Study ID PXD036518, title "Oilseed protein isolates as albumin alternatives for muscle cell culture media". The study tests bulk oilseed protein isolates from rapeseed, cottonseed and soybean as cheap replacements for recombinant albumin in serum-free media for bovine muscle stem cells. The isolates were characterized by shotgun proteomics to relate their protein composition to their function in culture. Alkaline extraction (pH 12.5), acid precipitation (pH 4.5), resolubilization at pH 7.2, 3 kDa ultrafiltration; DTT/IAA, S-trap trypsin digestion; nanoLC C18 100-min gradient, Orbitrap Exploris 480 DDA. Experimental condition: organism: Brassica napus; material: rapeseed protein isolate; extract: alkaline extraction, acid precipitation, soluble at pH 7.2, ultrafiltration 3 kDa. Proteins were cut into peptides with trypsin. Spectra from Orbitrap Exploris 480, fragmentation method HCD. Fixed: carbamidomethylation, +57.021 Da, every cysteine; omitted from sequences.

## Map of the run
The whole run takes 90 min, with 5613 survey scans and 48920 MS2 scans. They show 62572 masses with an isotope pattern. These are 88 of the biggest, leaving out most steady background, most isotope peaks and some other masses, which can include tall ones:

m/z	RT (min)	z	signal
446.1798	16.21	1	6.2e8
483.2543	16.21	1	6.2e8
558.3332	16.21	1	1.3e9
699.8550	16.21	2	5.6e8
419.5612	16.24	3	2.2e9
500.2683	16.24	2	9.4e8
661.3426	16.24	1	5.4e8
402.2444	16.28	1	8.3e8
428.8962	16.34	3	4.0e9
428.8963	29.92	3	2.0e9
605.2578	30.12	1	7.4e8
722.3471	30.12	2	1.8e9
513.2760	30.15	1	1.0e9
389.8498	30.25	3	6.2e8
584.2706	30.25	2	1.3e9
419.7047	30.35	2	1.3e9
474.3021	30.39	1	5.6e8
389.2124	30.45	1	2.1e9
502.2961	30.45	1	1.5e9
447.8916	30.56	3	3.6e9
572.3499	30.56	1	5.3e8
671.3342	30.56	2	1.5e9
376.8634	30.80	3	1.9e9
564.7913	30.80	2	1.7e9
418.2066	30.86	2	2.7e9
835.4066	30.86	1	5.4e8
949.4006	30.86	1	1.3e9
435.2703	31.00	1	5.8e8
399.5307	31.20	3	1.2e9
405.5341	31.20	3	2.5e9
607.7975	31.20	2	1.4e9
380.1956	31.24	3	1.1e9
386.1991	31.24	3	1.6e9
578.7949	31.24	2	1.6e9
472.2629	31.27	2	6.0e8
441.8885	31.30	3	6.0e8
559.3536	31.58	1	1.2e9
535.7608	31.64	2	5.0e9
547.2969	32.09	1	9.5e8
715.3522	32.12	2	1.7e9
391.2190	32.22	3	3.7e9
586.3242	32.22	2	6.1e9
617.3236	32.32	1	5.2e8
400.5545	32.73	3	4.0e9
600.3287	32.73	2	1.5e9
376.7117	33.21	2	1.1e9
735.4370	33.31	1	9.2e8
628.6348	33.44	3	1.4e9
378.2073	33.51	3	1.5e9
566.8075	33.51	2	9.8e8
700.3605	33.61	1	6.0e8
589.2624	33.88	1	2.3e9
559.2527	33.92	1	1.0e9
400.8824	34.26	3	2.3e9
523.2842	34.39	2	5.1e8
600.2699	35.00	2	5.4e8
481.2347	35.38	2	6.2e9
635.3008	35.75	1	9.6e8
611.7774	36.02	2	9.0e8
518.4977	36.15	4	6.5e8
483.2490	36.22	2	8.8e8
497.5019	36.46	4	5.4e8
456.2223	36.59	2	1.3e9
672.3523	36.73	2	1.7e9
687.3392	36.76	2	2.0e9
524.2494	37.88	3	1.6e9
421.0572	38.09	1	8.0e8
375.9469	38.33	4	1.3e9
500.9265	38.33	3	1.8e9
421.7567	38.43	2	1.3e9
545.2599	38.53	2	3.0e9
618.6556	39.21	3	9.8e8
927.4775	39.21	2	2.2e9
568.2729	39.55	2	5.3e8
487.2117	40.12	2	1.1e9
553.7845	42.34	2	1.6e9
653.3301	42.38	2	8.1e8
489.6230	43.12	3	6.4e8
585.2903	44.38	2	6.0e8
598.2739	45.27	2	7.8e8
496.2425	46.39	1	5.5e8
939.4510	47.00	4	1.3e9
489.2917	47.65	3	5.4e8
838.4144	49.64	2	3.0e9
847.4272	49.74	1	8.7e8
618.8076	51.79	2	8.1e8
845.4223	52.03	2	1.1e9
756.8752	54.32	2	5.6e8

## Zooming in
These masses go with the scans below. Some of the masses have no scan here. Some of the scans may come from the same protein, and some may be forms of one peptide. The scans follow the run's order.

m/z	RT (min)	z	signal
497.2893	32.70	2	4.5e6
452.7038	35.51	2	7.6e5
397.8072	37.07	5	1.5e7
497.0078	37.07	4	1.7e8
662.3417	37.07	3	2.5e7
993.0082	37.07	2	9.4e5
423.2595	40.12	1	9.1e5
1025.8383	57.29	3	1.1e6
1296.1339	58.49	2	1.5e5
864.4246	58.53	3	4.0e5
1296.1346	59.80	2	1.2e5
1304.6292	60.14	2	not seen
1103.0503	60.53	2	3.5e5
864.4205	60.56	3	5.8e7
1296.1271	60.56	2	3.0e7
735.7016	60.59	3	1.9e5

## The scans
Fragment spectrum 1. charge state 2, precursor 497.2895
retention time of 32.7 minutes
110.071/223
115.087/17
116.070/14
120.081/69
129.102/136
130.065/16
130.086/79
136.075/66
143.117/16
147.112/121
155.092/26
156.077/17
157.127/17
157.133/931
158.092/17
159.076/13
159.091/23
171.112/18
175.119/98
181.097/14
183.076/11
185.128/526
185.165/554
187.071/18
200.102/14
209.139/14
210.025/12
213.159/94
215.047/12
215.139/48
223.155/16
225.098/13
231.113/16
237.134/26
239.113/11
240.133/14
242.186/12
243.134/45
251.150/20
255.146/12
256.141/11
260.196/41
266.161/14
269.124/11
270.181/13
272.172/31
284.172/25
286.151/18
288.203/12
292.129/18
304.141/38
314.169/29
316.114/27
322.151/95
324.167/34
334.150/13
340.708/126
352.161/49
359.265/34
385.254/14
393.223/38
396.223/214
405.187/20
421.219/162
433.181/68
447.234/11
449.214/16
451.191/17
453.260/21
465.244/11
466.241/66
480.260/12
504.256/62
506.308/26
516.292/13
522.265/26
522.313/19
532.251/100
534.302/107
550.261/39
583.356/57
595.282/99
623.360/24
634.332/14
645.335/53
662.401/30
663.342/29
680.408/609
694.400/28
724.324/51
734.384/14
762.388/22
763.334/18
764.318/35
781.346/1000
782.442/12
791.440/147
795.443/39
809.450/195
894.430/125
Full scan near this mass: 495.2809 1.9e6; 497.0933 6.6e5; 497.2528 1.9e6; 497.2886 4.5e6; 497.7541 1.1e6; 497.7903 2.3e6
Fragment assignments: 147.112 [y1] | 260.196 [y2] | 359.265 [y3] | 583.356 [y5] | 680.408 [y6] | 340.708 [y6(2+)] | 809.450 [y7] | 185.128 [b2] | 314.169 [b3] | 734.384 [b7] | 129.102 [y1-H2O] | 130.086 [y1-NH3] | 242.186 [y2-H2O] | 662.401 [y6-H2O] | 791.440 [y7-H2O] | 396.223 [y7-H2O(2+)] | 453.260 [y8-NH3(2+)] | 157.133 [a2] | 185.165 [int. VL-CO] | 209.139 [int. HV-CO] | 213.159 [int. VL] | 215.139 [int. LE-CO] | 225.098 [int. SH] | 237.134 [int. HV] | 243.134 [int. LE] | 304.141 [int. PSH-H2O] | 322.151 [int. PSH] | 324.167 [int. SHV] | 421.219 [int. PSHV] | 451.191 [int. EPSH] | 534.302 [int. PSHVL] | 110.071 [H immonium]
Suggested sequence: ALEPSHVLK
Probability correct: 99%
Source protein: Cruciferin (CRUA, P11090) (or a close relative)

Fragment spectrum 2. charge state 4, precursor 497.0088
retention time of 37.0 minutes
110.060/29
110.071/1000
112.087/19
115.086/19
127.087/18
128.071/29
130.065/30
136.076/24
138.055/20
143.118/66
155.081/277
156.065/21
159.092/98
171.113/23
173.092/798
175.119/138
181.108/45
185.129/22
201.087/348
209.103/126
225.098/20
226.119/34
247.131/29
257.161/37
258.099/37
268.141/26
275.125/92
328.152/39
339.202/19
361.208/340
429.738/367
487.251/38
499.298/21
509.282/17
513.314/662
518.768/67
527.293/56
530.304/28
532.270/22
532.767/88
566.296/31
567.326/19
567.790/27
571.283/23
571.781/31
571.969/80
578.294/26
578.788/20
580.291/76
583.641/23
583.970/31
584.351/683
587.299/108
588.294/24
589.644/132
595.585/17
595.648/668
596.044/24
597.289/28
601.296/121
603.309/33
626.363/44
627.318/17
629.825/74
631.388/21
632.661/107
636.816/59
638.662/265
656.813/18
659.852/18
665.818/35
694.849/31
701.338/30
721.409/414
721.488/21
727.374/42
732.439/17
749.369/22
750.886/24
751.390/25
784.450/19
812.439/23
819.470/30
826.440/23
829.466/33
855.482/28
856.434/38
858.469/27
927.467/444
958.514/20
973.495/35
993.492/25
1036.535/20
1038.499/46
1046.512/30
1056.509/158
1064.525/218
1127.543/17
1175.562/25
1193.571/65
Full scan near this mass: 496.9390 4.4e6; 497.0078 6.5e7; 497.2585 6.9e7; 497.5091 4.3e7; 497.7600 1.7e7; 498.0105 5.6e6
Fragment assignments: 175.119 [y1] | 513.314 [y4] | 257.161 [y4(2+)] | 584.351 [y5] | 721.409 [y6] | 361.208 [y6(2+)] | 858.469 [y7] | 429.738 [y7(2+)] | 973.495 [y8] | 487.251 [y8(2+)] | 580.291 [y9(2+)] | 629.825 [y10(2+)] | 750.886 [y12(2+)] | 571.969 [y14(3+)] | 595.648 [y15(3+)] | 638.662 [y16(3+)] | 201.087 [b2] | 727.374 [b7] | 826.440 [b8] | 1127.543 [b10] | 701.338 [b12(2+)] | 567.326 [y5-NH3] | 571.283 [y9-H2O(2+)] | 571.781 [y9-NH3(2+)] | 173.092 [a2] | 181.108 [int. HA-CO] | 209.103 [int. HA] | 226.119 [int. PQ] | 247.131 [int. HH-CO] | 275.125 [int. HH] | 339.202 [int. PQL] | 110.071 [H immonium] | 112.087 [R-NH3 immonium] | 159.092 [W immonium] | 751.390 [y12(2+) iso1]
Suggested sequence: AEAGRIEVWDHHAPQLR
Probability correct: 99%
Source protein: Cruciferin (CRUA, P11090) (or a close relative)

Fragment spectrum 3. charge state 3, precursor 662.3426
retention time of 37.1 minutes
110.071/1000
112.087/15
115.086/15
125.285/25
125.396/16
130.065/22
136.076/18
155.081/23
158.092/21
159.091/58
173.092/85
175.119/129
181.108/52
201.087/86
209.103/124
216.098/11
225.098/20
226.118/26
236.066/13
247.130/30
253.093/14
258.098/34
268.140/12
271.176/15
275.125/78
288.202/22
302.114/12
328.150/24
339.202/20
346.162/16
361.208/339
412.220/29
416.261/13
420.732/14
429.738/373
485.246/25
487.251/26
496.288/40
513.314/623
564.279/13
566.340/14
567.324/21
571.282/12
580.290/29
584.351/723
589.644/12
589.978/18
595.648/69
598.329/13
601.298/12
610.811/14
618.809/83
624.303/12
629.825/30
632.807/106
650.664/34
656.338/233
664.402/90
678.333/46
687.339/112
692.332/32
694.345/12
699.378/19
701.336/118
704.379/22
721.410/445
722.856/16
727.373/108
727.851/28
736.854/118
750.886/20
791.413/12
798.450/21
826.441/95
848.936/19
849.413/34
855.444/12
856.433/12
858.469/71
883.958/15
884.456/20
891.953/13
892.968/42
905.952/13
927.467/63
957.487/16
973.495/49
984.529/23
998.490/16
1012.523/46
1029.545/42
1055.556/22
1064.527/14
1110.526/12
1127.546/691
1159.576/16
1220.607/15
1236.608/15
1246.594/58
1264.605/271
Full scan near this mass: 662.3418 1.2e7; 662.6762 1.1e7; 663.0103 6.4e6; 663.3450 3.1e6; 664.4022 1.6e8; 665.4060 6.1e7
The same neutral mass as scan 2, in a different charge state and at about the same time. Recurring here: that scan's y7, y7(2+), y8, y8(2+), y9(2+), y10(2+), y12(2+) and y15(3+).
Fragment assignments: 175.119 [y1] | 288.202 [y2] | 416.261 [y3] | 513.314 [y4] | 584.351 [y5] | 721.410 [y6] | 361.208 [y6(2+)] | 858.469 [y7] | 429.738 [y7(2+)] | 973.495 [y8] | 487.251 [y8(2+)] | 1159.576 [y9] | 580.290 [y9(2+)] | 629.825 [y10(2+)] | 694.345 [y11(2+)] | 750.886 [y12(2+)] | 892.968 [y15(2+)] | 595.648 [y15(3+)] | 957.487 [y16(2+)] | 201.087 [b2] | 485.246 [b5] | 598.329 [b6] | 727.373 [b7] | 826.441 [b8] | 1012.523 [b9] | 1127.546 [b10] | 564.279 [b10(2+)] | 1264.605 [b11] | 632.807 [b11(2+)] | 701.336 [b12(2+)] | 736.854 [b13(2+)] | 849.413 [b15(2+)] | 905.952 [b16(2+)] | 158.092 [y1-NH3] | 271.176 [y2-NH3] | 496.288 [y4-NH3] | 567.324 [y5-NH3] | 704.379 [y6-NH3] | 571.282 [y9-H2O(2+)] | 848.936 [y14-NH3(2+)] | 883.958 [y15-H2O(2+)] | 884.456 [y15-NH3(2+)] | 1110.526 [b10-NH3] | 1246.594 [b11-H2O] | 692.332 [b12-H2O(2+)] | 727.851 [b13-H2O(2+)] | 173.092 [a2] | 699.378 [a7] | 798.450 [a8] | 984.529 [a9] | 1236.608 [a11] | 656.338 [precursor-H2O(3+)] | 181.108 [int. HA-CO] | 209.103 [int. HA] | 225.098 [int. DH-CO] | 226.118 [int. PQ] | 247.130 [int. HH-CO] | 253.093 [int. DH] | 275.125 [int. HH] | 302.114 [int. WD] | 339.202 [int. PQL] | 346.162 [int. HHA] | 110.071 [H immonium] | 112.087 [R-NH3 immonium] | 159.091 [W immonium]
Suggested sequence: AEAGRIEVWDHHAPQLR
Probability correct: 99%
Source protein: Cruciferin (CRUA, P11090) (or a close relative)

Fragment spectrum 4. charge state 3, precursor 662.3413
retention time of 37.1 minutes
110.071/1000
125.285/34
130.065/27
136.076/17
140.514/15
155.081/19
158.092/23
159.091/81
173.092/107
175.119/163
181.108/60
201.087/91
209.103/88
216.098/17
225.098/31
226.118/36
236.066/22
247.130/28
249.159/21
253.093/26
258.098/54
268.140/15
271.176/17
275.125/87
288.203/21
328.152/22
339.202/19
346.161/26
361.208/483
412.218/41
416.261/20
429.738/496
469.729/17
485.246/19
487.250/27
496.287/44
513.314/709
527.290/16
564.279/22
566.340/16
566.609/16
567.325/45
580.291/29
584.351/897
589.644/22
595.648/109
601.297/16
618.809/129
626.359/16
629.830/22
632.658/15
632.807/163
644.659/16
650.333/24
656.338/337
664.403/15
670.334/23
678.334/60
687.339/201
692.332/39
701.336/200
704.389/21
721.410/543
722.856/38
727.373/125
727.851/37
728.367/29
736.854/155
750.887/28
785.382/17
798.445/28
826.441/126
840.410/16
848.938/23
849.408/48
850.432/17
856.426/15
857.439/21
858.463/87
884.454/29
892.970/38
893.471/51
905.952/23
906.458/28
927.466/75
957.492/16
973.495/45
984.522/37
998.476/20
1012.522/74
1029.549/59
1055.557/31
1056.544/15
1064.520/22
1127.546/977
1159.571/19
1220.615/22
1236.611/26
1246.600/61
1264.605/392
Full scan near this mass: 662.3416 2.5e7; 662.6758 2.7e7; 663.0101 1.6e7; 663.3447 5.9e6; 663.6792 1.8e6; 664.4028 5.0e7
Same precursor as scan 3 and at about the same time. Shared peaks include that scan's y8(2+), y9, y9(2+), y10(2+), y12(2+), y15(2+), y15(3+) and y16(2+).
Fragment assignments: 175.119 [y1] | 288.203 [y2] | 416.261 [y3] | 513.314 [y4] | 584.351 [y5] | 721.410 [y6] | 361.208 [y6(2+)] | 858.463 [y7] | 429.738 [y7(2+)] | 973.495 [y8] | 487.250 [y8(2+)] | 1159.571 [y9] | 580.291 [y9(2+)] | 629.830 [y10(2+)] | 750.887 [y12(2+)] | 892.970 [y15(2+)] | 595.648 [y15(3+)] | 957.492 [y16(2+)] | 201.087 [b2] | 485.246 [b5] | 727.373 [b7] | 826.441 [b8] | 1012.522 [b9] | 1127.546 [b10] | 564.279 [b10(2+)] | 1264.605 [b11] | 632.807 [b11(2+)] | 701.336 [b12(2+)] | 736.854 [b13(2+)] | 785.382 [b14(2+)] | 849.408 [b15(2+)] | 905.952 [b16(2+)] | 158.092 [y1-NH3] | 271.176 [y2-NH3] | 496.287 [y4-NH3] | 567.325 [y5-NH3] | 704.389 [y6-NH3] | 848.938 [y14-NH3(2+)] | 884.454 [y15-NH3(2+)] | 1246.600 [b11-H2O] | 692.332 [b12-H2O(2+)] | 727.851 [b13-H2O(2+)] | 840.410 [b15-H2O(2+)] | 173.092 [a2] | 798.445 [a8] | 984.522 [a9] | 1236.611 [a11] | 656.338 [precursor-H2O(3+)] | 181.108 [int. HA-CO] | 209.103 [int. HA] | 225.098 [int. DH-CO] | 226.118 [int. PQ] | 247.130 [int. HH-CO] | 253.093 [int. DH] | 275.125 [int. HH] | 339.202 [int. PQL] | 346.161 [int. HHA] | 110.071 [H immonium] | 159.091 [W immonium] | 893.471 [y15(2+) iso1] | 906.458 [b16(2+) iso1]
Suggested sequence: AEAGRIEVWDHHAPQLR
Probability correct: 99%
Source protein: Cruciferin (CRUA, P11090) (or a close relative)

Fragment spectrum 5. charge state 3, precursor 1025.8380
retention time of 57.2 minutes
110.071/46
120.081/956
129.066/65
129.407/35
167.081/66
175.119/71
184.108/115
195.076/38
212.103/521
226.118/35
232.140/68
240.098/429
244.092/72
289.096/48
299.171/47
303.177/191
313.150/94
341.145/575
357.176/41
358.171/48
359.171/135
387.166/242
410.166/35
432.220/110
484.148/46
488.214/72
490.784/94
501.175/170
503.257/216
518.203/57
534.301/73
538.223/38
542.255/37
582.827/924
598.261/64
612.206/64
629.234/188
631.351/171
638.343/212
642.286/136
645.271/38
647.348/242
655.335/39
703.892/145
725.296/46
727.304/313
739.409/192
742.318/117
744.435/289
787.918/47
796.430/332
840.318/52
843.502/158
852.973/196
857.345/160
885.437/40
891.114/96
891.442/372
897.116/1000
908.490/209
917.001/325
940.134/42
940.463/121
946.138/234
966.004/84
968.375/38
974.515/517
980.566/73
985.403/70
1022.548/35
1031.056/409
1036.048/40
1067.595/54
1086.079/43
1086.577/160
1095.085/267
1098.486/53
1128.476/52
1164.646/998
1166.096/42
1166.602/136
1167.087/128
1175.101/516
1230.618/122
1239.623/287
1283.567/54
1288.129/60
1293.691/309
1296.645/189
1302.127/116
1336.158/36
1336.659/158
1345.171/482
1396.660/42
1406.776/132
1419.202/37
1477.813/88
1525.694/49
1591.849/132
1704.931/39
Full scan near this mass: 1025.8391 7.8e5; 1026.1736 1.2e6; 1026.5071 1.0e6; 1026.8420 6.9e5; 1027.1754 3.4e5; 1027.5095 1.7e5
Fragment assignments: 175.119 [y1] | 232.140 [y2] | 303.177 [y3] | 432.220 [y4] | 503.257 [y5] | 631.351 [y6] | 744.435 [y7] | 843.502 [y8] | 980.566 [y9] | 490.784 [y9(2+)] | 1067.595 [y10] | 534.301 [y10(2+)] | 1164.646 [y11] | 582.827 [y11(2+)] | 1293.691 [y12] | 647.348 [y12(2+)] | 1406.776 [y13] | 703.892 [y13(2+)] | 1477.813 [y14] | 739.409 [y14(2+)] | 1591.849 [y15] | 796.430 [y15(2+)] | 1704.931 [y16] | 852.973 [y16(2+)] | 917.001 [y17(2+)] | 974.515 [y18(2+)] | 1031.056 [y19(2+)] | 1095.085 [y20(2+)] | 1175.101 [y21(2+)] | 1239.623 [y22(2+)] | 1296.645 [y23(2+)] | 1345.171 [y24(2+)] | 897.116 [y24(3+)] | 946.138 [y25(3+)] | 240.098 [b2] | 387.166 [b3] | 598.261 [b5] | 727.304 [b6] | 1128.476 [b9] | 638.343 [y12-H2O(2+)] | 787.918 [y15-NH3(2+)] | 908.490 [y17-NH3(2+)] | 966.004 [y18-NH3(2+)] | 1022.548 [y19-NH3(2+)] | 1086.079 [y20-H2O(2+)] | 1086.577 [y20-NH3(2+)] | 1166.096 [y21-H2O(2+)] | 1230.618 [y22-H2O(2+)] | 1288.129 [y23-NH3(2+)] | 1336.158 [y24-H2O(2+)] | 1336.659 [y24-NH3(2+)] | 212.103 [a2] | 359.171 [a3] | 129.066 [int. AG] | 244.092 [int. NE] | 289.096 [int. CQ] | 299.171 [int. LNA] | 341.145 [int. PNE] | 357.176 [int. QLD] | 488.214 [int. FPNE] | 501.175 [int. PNEC] | 629.234 [int. PNECQ] | 742.318 [int. PNECQL] | 110.071 [H immonium] | 120.081 [F immonium]
Suggested sequence: (pyro)-QQFPNECQLDQLNALEPSHVLKAEAGR
Probability correct: 99%
Source protein: Cruciferin (CRUA, P11090) (or a close relative)

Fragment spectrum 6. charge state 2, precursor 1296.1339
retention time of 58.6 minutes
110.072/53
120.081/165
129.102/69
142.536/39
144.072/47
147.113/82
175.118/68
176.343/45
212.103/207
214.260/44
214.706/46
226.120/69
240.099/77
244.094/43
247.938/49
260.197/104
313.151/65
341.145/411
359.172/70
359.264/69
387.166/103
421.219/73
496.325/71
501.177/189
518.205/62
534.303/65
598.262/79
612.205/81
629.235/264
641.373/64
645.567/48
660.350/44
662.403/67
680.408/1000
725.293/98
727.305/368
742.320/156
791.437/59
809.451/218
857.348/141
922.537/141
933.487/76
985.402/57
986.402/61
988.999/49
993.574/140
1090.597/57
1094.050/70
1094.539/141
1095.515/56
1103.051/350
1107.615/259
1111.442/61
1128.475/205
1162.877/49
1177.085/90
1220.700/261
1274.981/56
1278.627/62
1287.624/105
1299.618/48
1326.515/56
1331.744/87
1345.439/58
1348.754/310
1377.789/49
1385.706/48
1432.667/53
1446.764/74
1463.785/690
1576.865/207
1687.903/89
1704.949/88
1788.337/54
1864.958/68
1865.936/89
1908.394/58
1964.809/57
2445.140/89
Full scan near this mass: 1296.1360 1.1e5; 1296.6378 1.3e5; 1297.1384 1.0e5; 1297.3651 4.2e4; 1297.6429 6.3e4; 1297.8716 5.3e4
Compared with scan 5, this peptide measures about 484.24 Da lighter. Recurring here: that scan's b2, b3, b5, b6 and b9. Moved by the same mass: scan 5's y6 to 147.113 (y1 here), y7 to 260.197 (y2 here), y8 to 359.264 (y3 here), y9 to 496.325 (y4 here), y11 to 680.408 (y6 here).
Fragment assignments: 147.113 [y1] | 260.197 [y2] | 359.264 [y3] | 496.325 [y4] | 680.408 [y6] | 809.451 [y7] | 922.537 [y8] | 993.574 [y9] | 1107.615 [y10] | 1220.700 [y11] | 1348.754 [y12] | 1463.785 [y13] | 1576.865 [y14] | 1864.958 [y16] | 1103.051 [y19(2+)] | 240.099 [b2] | 387.166 [b3] | 598.262 [b5] | 727.305 [b6] | 1128.475 [b9] | 2445.140 [b21] | 129.102 [y1-H2O] | 662.403 [y6-H2O] | 791.437 [y7-H2O] | 1090.597 [y10-NH3] | 1331.744 [y12-NH3] | 1446.764 [y13-NH3] | 1687.903 [y15-NH3] | 988.999 [y17-NH3(2+)] | 1094.050 [y19-H2O(2+)] | 1094.539 [y19-NH3(2+)] | 1111.442 [b9-NH3] | 212.103 [a2] | 359.172 [a3] | 1287.624 [precursor-NH3(2+)] | 244.094 [int. NE] | 341.145 [int. PNE] | 421.219 [int. PSHV] | 501.177 [int. PNEC] | 534.303 [int. PSHVL] | 629.235 [int. PNECQ] | 742.320 [int. PNECQL] | 110.072 [H immonium] | 120.081 [F immonium]
Suggested sequence: (pyro)-QQFPNECQLDQLNALEPSHVLK
Probability correct: 99%
Source protein: Cruciferin (CRUA, P11090) (or a close relative)

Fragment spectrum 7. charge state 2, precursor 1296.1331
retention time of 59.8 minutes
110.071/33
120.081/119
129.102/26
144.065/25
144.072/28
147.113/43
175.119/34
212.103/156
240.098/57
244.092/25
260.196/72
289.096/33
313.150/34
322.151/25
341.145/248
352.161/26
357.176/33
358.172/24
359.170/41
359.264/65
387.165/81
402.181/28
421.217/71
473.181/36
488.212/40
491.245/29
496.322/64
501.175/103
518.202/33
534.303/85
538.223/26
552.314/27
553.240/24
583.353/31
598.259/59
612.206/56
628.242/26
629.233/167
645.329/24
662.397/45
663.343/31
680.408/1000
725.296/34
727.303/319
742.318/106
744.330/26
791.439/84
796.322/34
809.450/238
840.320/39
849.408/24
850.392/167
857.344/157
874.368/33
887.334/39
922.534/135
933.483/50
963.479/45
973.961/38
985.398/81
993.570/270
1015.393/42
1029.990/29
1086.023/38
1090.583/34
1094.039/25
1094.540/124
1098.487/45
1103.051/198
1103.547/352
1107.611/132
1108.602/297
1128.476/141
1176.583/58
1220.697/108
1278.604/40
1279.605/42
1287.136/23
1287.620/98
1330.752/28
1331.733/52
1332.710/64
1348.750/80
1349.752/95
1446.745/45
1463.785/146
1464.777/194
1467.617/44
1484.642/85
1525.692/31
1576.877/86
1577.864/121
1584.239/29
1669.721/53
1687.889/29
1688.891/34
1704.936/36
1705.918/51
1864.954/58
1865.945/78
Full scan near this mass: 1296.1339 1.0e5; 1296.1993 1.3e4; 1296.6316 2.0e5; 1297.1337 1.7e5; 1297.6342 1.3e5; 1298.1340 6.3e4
Same precursor as scan 6. Shared peaks include scan 6's y9, y10, y11, y12, y13, y14, y16 and y19(2+).
Fragment assignments: 147.113 [y1] | 260.196 [y2] | 359.264 [y3] | 496.322 [y4] | 583.353 [y5] | 680.408 [y6] | 809.450 [y7] | 922.534 [y8] | 993.570 [y9] | 1107.611 [y10] | 1220.697 [y11] | 1348.750 [y12] | 1463.785 [y13] | 1576.877 [y14] | 1704.936 [y15] | 1864.954 [y16] | 1103.051 [y19(2+)] | 1176.583 [y20(2+)] | 240.098 [b2] | 387.165 [b3] | 598.259 [b5] | 727.303 [b6] | 887.334 [b7] | 1015.393 [b8] | 1128.476 [b9] | 1484.642 [b12] | 1669.721 [b14] | 129.102 [y1-H2O] | 662.397 [y6-H2O] | 791.439 [y7-H2O] | 1090.583 [y10-NH3] | 1330.752 [y12-H2O] | 1331.733 [y12-NH3] | 1446.745 [y13-NH3] | 1687.889 [y15-NH3] | 1094.039 [y19-H2O(2+)] | 1094.540 [y19-NH3(2+)] | 1467.617 [b12-NH3] | 212.103 [a2] | 359.170 [a3] | 1287.620 [precursor-NH3(2+)] | 244.092 [int. NE] | 289.096 [int. CQ] | 322.151 [int. PSH] | 341.145 [int. PNE] | 357.176 [int. QLD] | 402.181 [int. CQL] | 421.217 [int. PSHV] | 488.212 [int. FPNE] | 501.175 [int. PNEC] | 534.303 [int. PSHVL] | 629.233 [int. PNECQ] | 742.318 [int. PNECQL] | 110.071 [H immonium] | 120.081 [F immonium] | 1103.547 [y19(2+) iso1] | 1349.752 [y12 iso1] | 1464.777 [y13 iso1] | 1688.891 [y15-NH3 iso1] | 1865.945 [y16 iso1]
Suggested sequence: (pyro)-QQFPNECQLDQLNALEPSHVLK
Probability correct: 99%
Source protein: Cruciferin (CRUA, P11090) (or a close relative)

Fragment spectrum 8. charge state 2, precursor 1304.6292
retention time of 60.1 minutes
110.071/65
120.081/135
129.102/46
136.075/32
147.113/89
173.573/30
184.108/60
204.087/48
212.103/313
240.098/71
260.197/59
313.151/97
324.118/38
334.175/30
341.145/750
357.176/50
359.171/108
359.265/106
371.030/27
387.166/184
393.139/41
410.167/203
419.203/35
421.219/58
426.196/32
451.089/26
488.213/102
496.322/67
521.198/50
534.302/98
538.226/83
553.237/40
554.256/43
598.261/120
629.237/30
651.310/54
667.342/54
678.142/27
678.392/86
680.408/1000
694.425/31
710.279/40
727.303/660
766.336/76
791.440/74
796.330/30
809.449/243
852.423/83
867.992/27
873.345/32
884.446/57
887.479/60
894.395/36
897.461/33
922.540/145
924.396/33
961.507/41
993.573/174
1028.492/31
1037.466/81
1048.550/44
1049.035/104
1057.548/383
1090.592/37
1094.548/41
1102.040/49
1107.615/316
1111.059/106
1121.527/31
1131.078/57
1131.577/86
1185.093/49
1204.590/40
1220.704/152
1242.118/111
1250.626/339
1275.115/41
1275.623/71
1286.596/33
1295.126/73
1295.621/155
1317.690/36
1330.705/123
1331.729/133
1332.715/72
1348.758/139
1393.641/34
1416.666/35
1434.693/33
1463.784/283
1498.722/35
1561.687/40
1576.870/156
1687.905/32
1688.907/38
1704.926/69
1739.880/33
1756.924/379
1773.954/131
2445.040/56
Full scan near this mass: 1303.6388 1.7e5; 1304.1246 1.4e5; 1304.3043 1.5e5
Relative to scan 6, the neutral mass is about 16.99 Da heavier. Recurring here: scan 6's y7, y8, y9, y10, y11, y12, y13 and y14.
Fragment assignments: 147.113 [y1] | 260.197 [y2] | 359.265 [y3] | 496.322 [y4] | 680.408 [y6] | 809.449 [y7] | 922.540 [y8] | 993.573 [y9] | 1107.615 [y10] | 1220.704 [y11] | 1348.758 [y12] | 1463.784 [y13] | 1576.870 [y14] | 1704.926 [y15] | 129.102 [y1-H2O] | 791.440 [y7-H2O] | 1090.592 [y10-NH3] | 1331.729 [y12-NH3] | 1687.905 [y15-NH3] | 1094.548 [y19-NH3(2+)] | 240.098 [b2-NH3] | 387.166 [b3-NH3] | 598.261 [b5-NH3] | 727.303 [b6-NH3] | 184.108 [int. PN-CO] | 212.103 [int. PN] | 341.145 [int. PNE] | 357.176 [int. QLD] | 359.171 [int. FPN] | 421.219 [int. PSHV] | 488.213 [int. FPNE] | 534.302 [int. PSHVL] | 629.237 [int. PNECQ] | 110.071 [H immonium] | 120.081 [F immonium] | 1688.907 [y15-NH3 iso1]
Suggested sequence: QQFPNECQLDQLNALEPSHVLK
Probability correct: 90%
Source protein: Cruciferin (CRUA, P11090) (or a close relative)

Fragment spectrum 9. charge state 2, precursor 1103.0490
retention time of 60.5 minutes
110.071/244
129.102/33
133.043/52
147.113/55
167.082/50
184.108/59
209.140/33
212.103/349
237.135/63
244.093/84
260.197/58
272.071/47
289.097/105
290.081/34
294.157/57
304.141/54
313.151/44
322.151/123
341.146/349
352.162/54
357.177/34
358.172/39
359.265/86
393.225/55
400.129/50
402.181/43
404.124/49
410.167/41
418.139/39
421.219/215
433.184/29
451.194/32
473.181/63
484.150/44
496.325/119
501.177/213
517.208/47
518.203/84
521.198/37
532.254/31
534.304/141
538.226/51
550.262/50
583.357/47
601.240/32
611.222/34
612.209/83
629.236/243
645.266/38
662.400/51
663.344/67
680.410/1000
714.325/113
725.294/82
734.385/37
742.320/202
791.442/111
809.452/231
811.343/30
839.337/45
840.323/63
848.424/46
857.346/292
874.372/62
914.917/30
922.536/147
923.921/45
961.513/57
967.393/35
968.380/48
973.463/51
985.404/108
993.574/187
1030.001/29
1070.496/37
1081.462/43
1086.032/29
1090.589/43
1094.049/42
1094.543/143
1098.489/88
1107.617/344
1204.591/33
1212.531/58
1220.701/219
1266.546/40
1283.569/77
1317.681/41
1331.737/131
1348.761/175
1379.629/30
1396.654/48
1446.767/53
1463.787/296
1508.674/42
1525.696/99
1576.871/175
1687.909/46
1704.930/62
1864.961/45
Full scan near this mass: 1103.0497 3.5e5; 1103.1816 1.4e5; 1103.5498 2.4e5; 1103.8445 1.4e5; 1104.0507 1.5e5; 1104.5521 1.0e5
Compared with scan 8, this peptide measures about 403.16 Da lighter. Recurring here: that scan's y8, y9, y10, y11, y12, y13, y14 and y15.
Fragment assignments: 147.113 [y1] | 260.197 [y2] | 359.265 [y3] | 496.325 [y4] | 583.357 [y5] | 680.410 [y6] | 809.452 [y7] | 922.536 [y8] | 993.574 [y9] | 1107.617 [y10] | 1220.701 [y11] | 1348.761 [y12] | 1463.787 [y13] | 1576.871 [y14] | 1704.930 [y15] | 1864.961 [y16] | 212.103 [b2] | 341.146 [b3] | 501.177 [b4] | 629.236 [b5] | 742.320 [b6] | 857.346 [b7] | 985.404 [b8] | 1098.489 [b9] | 1212.531 [b10] | 1283.569 [b11] | 1396.654 [b12] | 1525.696 [b13] | 923.921 [b16(2+)] | 973.463 [b17(2+)] | 1030.001 [b18(2+)] | 129.102 [y1-H2O] | 662.400 [y6-H2O] | 791.442 [y7-H2O] | 1090.589 [y10-NH3] | 1331.737 [y12-NH3] | 1446.767 [y13-NH3] | 1687.909 [y15-NH3] | 484.150 [b4-NH3] | 611.222 [b5-H2O] | 612.209 [b5-NH3] | 725.294 [b6-NH3] | 839.337 [b7-H2O] | 840.323 [b7-NH3] | 967.393 [b8-H2O] | 968.380 [b8-NH3] | 1081.462 [b9-NH3] | 1266.546 [b11-NH3] | 1379.629 [b12-NH3] | 1508.674 [b13-NH3] | 914.917 [b16-H2O(2+)] | 184.108 [a2] | 313.151 [a3] | 473.181 [a4] | 601.240 [a5] | 714.325 [a6] | 1070.496 [a9] | 1094.049 [precursor-H2O(2+)] | 1094.543 [precursor-NH3(2+)] | 209.140 [int. HV-CO] | 237.135 [int. HV] | 244.093 [int. NE] | 272.071 [int. EC-H2O] | 289.097 [int. CQ] | 290.081 [int. EC] | 304.141 [int. PSH-H2O] | 322.151 [int. PSH] | 357.177 [int. QLD] | 400.129 [int. ECQ-H2O] | 402.181 [int. CQL] | 404.124 [int. NEC] | 418.139 [int. ECQ] | 421.219 [int. PSHV] | 451.194 [int. EPSH] | 517.208 [int. CQLD] | 534.304 [int. PSHVL] | 110.071 [H immonium] | 133.043 [C(cam) immonium]
Suggested sequence: PNECQLDQLNALEPSHVLK
Probability correct: 99%
Source protein: Cruciferin (CRUA, P11090) (or a close relative)

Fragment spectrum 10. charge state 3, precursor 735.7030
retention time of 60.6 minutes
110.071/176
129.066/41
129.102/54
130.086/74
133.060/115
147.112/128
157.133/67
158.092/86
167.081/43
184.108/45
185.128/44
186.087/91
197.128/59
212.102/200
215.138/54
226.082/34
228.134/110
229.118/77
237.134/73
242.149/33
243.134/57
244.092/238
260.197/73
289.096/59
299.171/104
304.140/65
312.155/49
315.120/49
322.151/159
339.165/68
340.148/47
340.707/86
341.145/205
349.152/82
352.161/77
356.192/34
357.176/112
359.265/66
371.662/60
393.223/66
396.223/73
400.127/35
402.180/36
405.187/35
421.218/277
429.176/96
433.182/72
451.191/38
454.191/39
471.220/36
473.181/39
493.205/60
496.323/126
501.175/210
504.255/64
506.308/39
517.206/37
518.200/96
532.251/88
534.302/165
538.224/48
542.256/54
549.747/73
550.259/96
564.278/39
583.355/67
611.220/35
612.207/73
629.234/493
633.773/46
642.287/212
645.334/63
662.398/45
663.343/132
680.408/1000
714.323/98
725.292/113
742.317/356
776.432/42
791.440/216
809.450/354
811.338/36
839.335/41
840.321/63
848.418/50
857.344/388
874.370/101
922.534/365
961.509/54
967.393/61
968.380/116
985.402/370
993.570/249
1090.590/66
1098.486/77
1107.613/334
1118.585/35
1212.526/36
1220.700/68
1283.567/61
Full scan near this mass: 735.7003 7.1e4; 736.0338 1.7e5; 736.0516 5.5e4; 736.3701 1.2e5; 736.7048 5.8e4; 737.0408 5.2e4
Same neutral mass as scan 9, in a different charge state and at about the same time. Shared peaks include scan 9's y4, y5, y6, y7, y8, y9, y10 and y11.
Fragment assignments: 147.112 [y1] | 260.197 [y2] | 359.265 [y3] | 496.323 [y4] | 583.355 [y5] | 680.408 [y6] | 340.707 [y6(2+)] | 809.450 [y7] | 922.534 [y8] | 993.570 [y9] | 1107.613 [y10] | 1220.700 [y11] | 212.102 [b2] | 341.145 [b3] | 501.175 [b4] | 629.234 [b5] | 742.317 [b6] | 857.344 [b7] | 985.402 [b8] | 1098.486 [b9] | 1212.526 [b10] | 1283.567 [b11] | 129.102 [y1-H2O] | 130.086 [y1-NH3] | 662.398 [y6-H2O] | 791.440 [y7-H2O] | 396.223 [y7-H2O(2+)] | 1090.590 [y10-NH3] | 611.220 [b5-H2O] | 612.207 [b5-NH3] | 725.292 [b6-NH3] | 839.335 [b7-H2O] | 840.321 [b7-NH3] | 967.393 [b8-H2O] | 968.380 [b8-NH3] | 184.108 [a2] | 473.181 [a4] | 714.323 [a6] | 157.133 [int. AL-CO] | 158.092 [int. NA-CO] | 185.128 [int. AL] | 186.087 [int. NA] | 215.138 [int. LE-CO] | 226.082 [int. NE-H2O] | 228.134 [int. LN] | 229.118 [int. LD] | 237.134 [int. HV] | 242.149 [int. QL] | 243.134 [int. LE] | 244.092 [int. NE] | 289.096 [int. CQ] | 299.171 [int. LNA] | 304.140 [int. PSH-H2O] | 322.151 [int. PSH] | 356.192 [int. QLN] | 357.176 [int. QLD] | 402.180 [int. CQL] | 421.218 [int. PSHV] | 451.191 [int. EPSH] | 471.220 [int. DQLN] | 517.206 [int. CQLD] | 534.302 [int. PSHVL] | 110.071 [H immonium]
Suggested sequence: PNECQLDQLNALEPSHVLK
Probability correct: 99%
Source protein: Cruciferin (CRUA, P11090) (or a close relative)

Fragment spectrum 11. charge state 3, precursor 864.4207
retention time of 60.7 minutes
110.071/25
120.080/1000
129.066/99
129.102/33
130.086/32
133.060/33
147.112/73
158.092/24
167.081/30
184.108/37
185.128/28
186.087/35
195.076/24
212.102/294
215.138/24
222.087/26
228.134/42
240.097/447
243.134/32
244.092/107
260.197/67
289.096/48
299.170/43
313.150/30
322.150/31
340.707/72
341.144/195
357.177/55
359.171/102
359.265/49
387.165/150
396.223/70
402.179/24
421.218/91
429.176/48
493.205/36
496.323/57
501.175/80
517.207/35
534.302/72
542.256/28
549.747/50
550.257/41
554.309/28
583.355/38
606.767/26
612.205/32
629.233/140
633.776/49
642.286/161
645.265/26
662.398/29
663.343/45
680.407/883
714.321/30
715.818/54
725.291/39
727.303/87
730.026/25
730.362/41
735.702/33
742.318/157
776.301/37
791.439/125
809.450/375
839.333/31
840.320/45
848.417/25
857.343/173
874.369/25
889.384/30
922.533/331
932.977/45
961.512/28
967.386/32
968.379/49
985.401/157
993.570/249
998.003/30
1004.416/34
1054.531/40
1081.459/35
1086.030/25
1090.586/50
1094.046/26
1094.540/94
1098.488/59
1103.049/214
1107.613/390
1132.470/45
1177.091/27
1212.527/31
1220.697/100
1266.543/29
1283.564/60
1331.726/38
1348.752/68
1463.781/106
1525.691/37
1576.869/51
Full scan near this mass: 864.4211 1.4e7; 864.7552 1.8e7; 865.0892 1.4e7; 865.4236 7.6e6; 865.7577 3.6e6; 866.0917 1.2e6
The same neutral mass as scan 7, in a different charge state. The peaks in common include scan 7's y8, y9, y10, y11, y12, y13, y14 and y19(2+).
Fragment assignments: 147.112 [y1] | 260.197 [y2] | 359.265 [y3] | 496.323 [y4] | 583.355 [y5] | 680.407 [y6] | 340.707 [y6(2+)] | 809.450 [y7] | 922.533 [y8] | 993.570 [y9] | 1107.613 [y10] | 554.309 [y10(2+)] | 1220.697 [y11] | 1348.752 [y12] | 1463.781 [y13] | 1576.869 [y14] | 932.977 [y16(2+)] | 1054.531 [y18(2+)] | 1103.049 [y19(2+)] | 735.702 [y19(3+)] | 240.097 [b2] | 387.165 [b3] | 727.303 [b6] | 129.102 [y1-H2O] | 130.086 [y1-NH3] | 662.398 [y6-H2O] | 791.439 [y7-H2O] | 396.223 [y7-H2O(2+)] | 1090.586 [y10-NH3] | 1331.726 [y12-NH3] | 1094.046 [y19-H2O(2+)] | 1094.540 [y19-NH3(2+)] | 222.087 [b2-H2O] | 212.102 [a2] | 359.171 [a3] | 158.092 [int. NA-CO] | 185.128 [int. AL] | 186.087 [int. NA] | 215.138 [int. LE-CO] | 228.134 [int. LN] | 243.134 [int. LE] | 244.092 [int. NE] | 289.096 [int. CQ] | 299.170 [int. LNA] | 322.150 [int. PSH] | 341.144 [int. PNE] | 357.177 [int. QLD] | 402.179 [int. CQL] | 421.218 [int. PSHV] | 501.175 [int. PNEC] | 517.207 [int. CQLD] | 534.302 [int. PSHVL] | 629.233 [int. PNECQ] | 742.318 [int. PNECQL] | 110.071 [H immonium] | 120.080 [F immonium]
Suggested sequence: (pyro)-QQFPNECQLDQLNALEPSHVLK
Probability correct: 99%
Source protein: Cruciferin (CRUA, P11090) (or a close relative)

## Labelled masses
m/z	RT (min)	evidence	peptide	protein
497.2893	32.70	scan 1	ALEPSHVLK	CRUA (or a close relative)
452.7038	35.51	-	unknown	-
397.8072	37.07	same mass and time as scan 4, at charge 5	AEAGRIEVWDHHAPQLR	CRUA (or a close relative)
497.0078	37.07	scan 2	AEAGRIEVWDHHAPQLR	CRUA (or a close relative)
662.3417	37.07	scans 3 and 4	AEAGRIEVWDHHAPQLR	CRUA (or a close relative)
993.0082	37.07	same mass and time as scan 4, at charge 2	AEAGRIEVWDHHAPQLR	CRUA (or a close relative)
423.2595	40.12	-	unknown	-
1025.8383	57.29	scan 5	(pyro)-QQFPNECQLDQLNALEPSHVLKAEAGR	CRUA (or a close relative)
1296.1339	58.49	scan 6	(pyro)-QQFPNECQLDQLNALEPSHVLK	CRUA (or a close relative)
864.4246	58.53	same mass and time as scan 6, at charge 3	(pyro)-QQFPNECQLDQLNALEPSHVLK	CRUA (or a close relative)
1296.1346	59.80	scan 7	(pyro)-QQFPNECQLDQLNALEPSHVLK	CRUA (or a close relative)
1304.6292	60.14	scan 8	QQFPNECQLDQLNALEPSHVLK	CRUA (or a close relative)
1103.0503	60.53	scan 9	PNECQLDQLNALEPSHVLK	CRUA (or a close relative)
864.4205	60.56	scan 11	(pyro)-QQFPNECQLDQLNALEPSHVLK	CRUA (or a close relative)
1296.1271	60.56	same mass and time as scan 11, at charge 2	(pyro)-QQFPNECQLDQLNALEPSHVLK	CRUA (or a close relative)
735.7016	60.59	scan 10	PNECQLDQLNALEPSHVLK	CRUA (or a close relative)

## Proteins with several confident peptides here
- Scans 1, 2, 3, 4, 5, 6, 7, 8, 9, 10 and 11: 5 peptides of Cruciferin (CRUA, P11090). These scans cover residues 24-62 of its 488 residues. Each could also come from a close relative.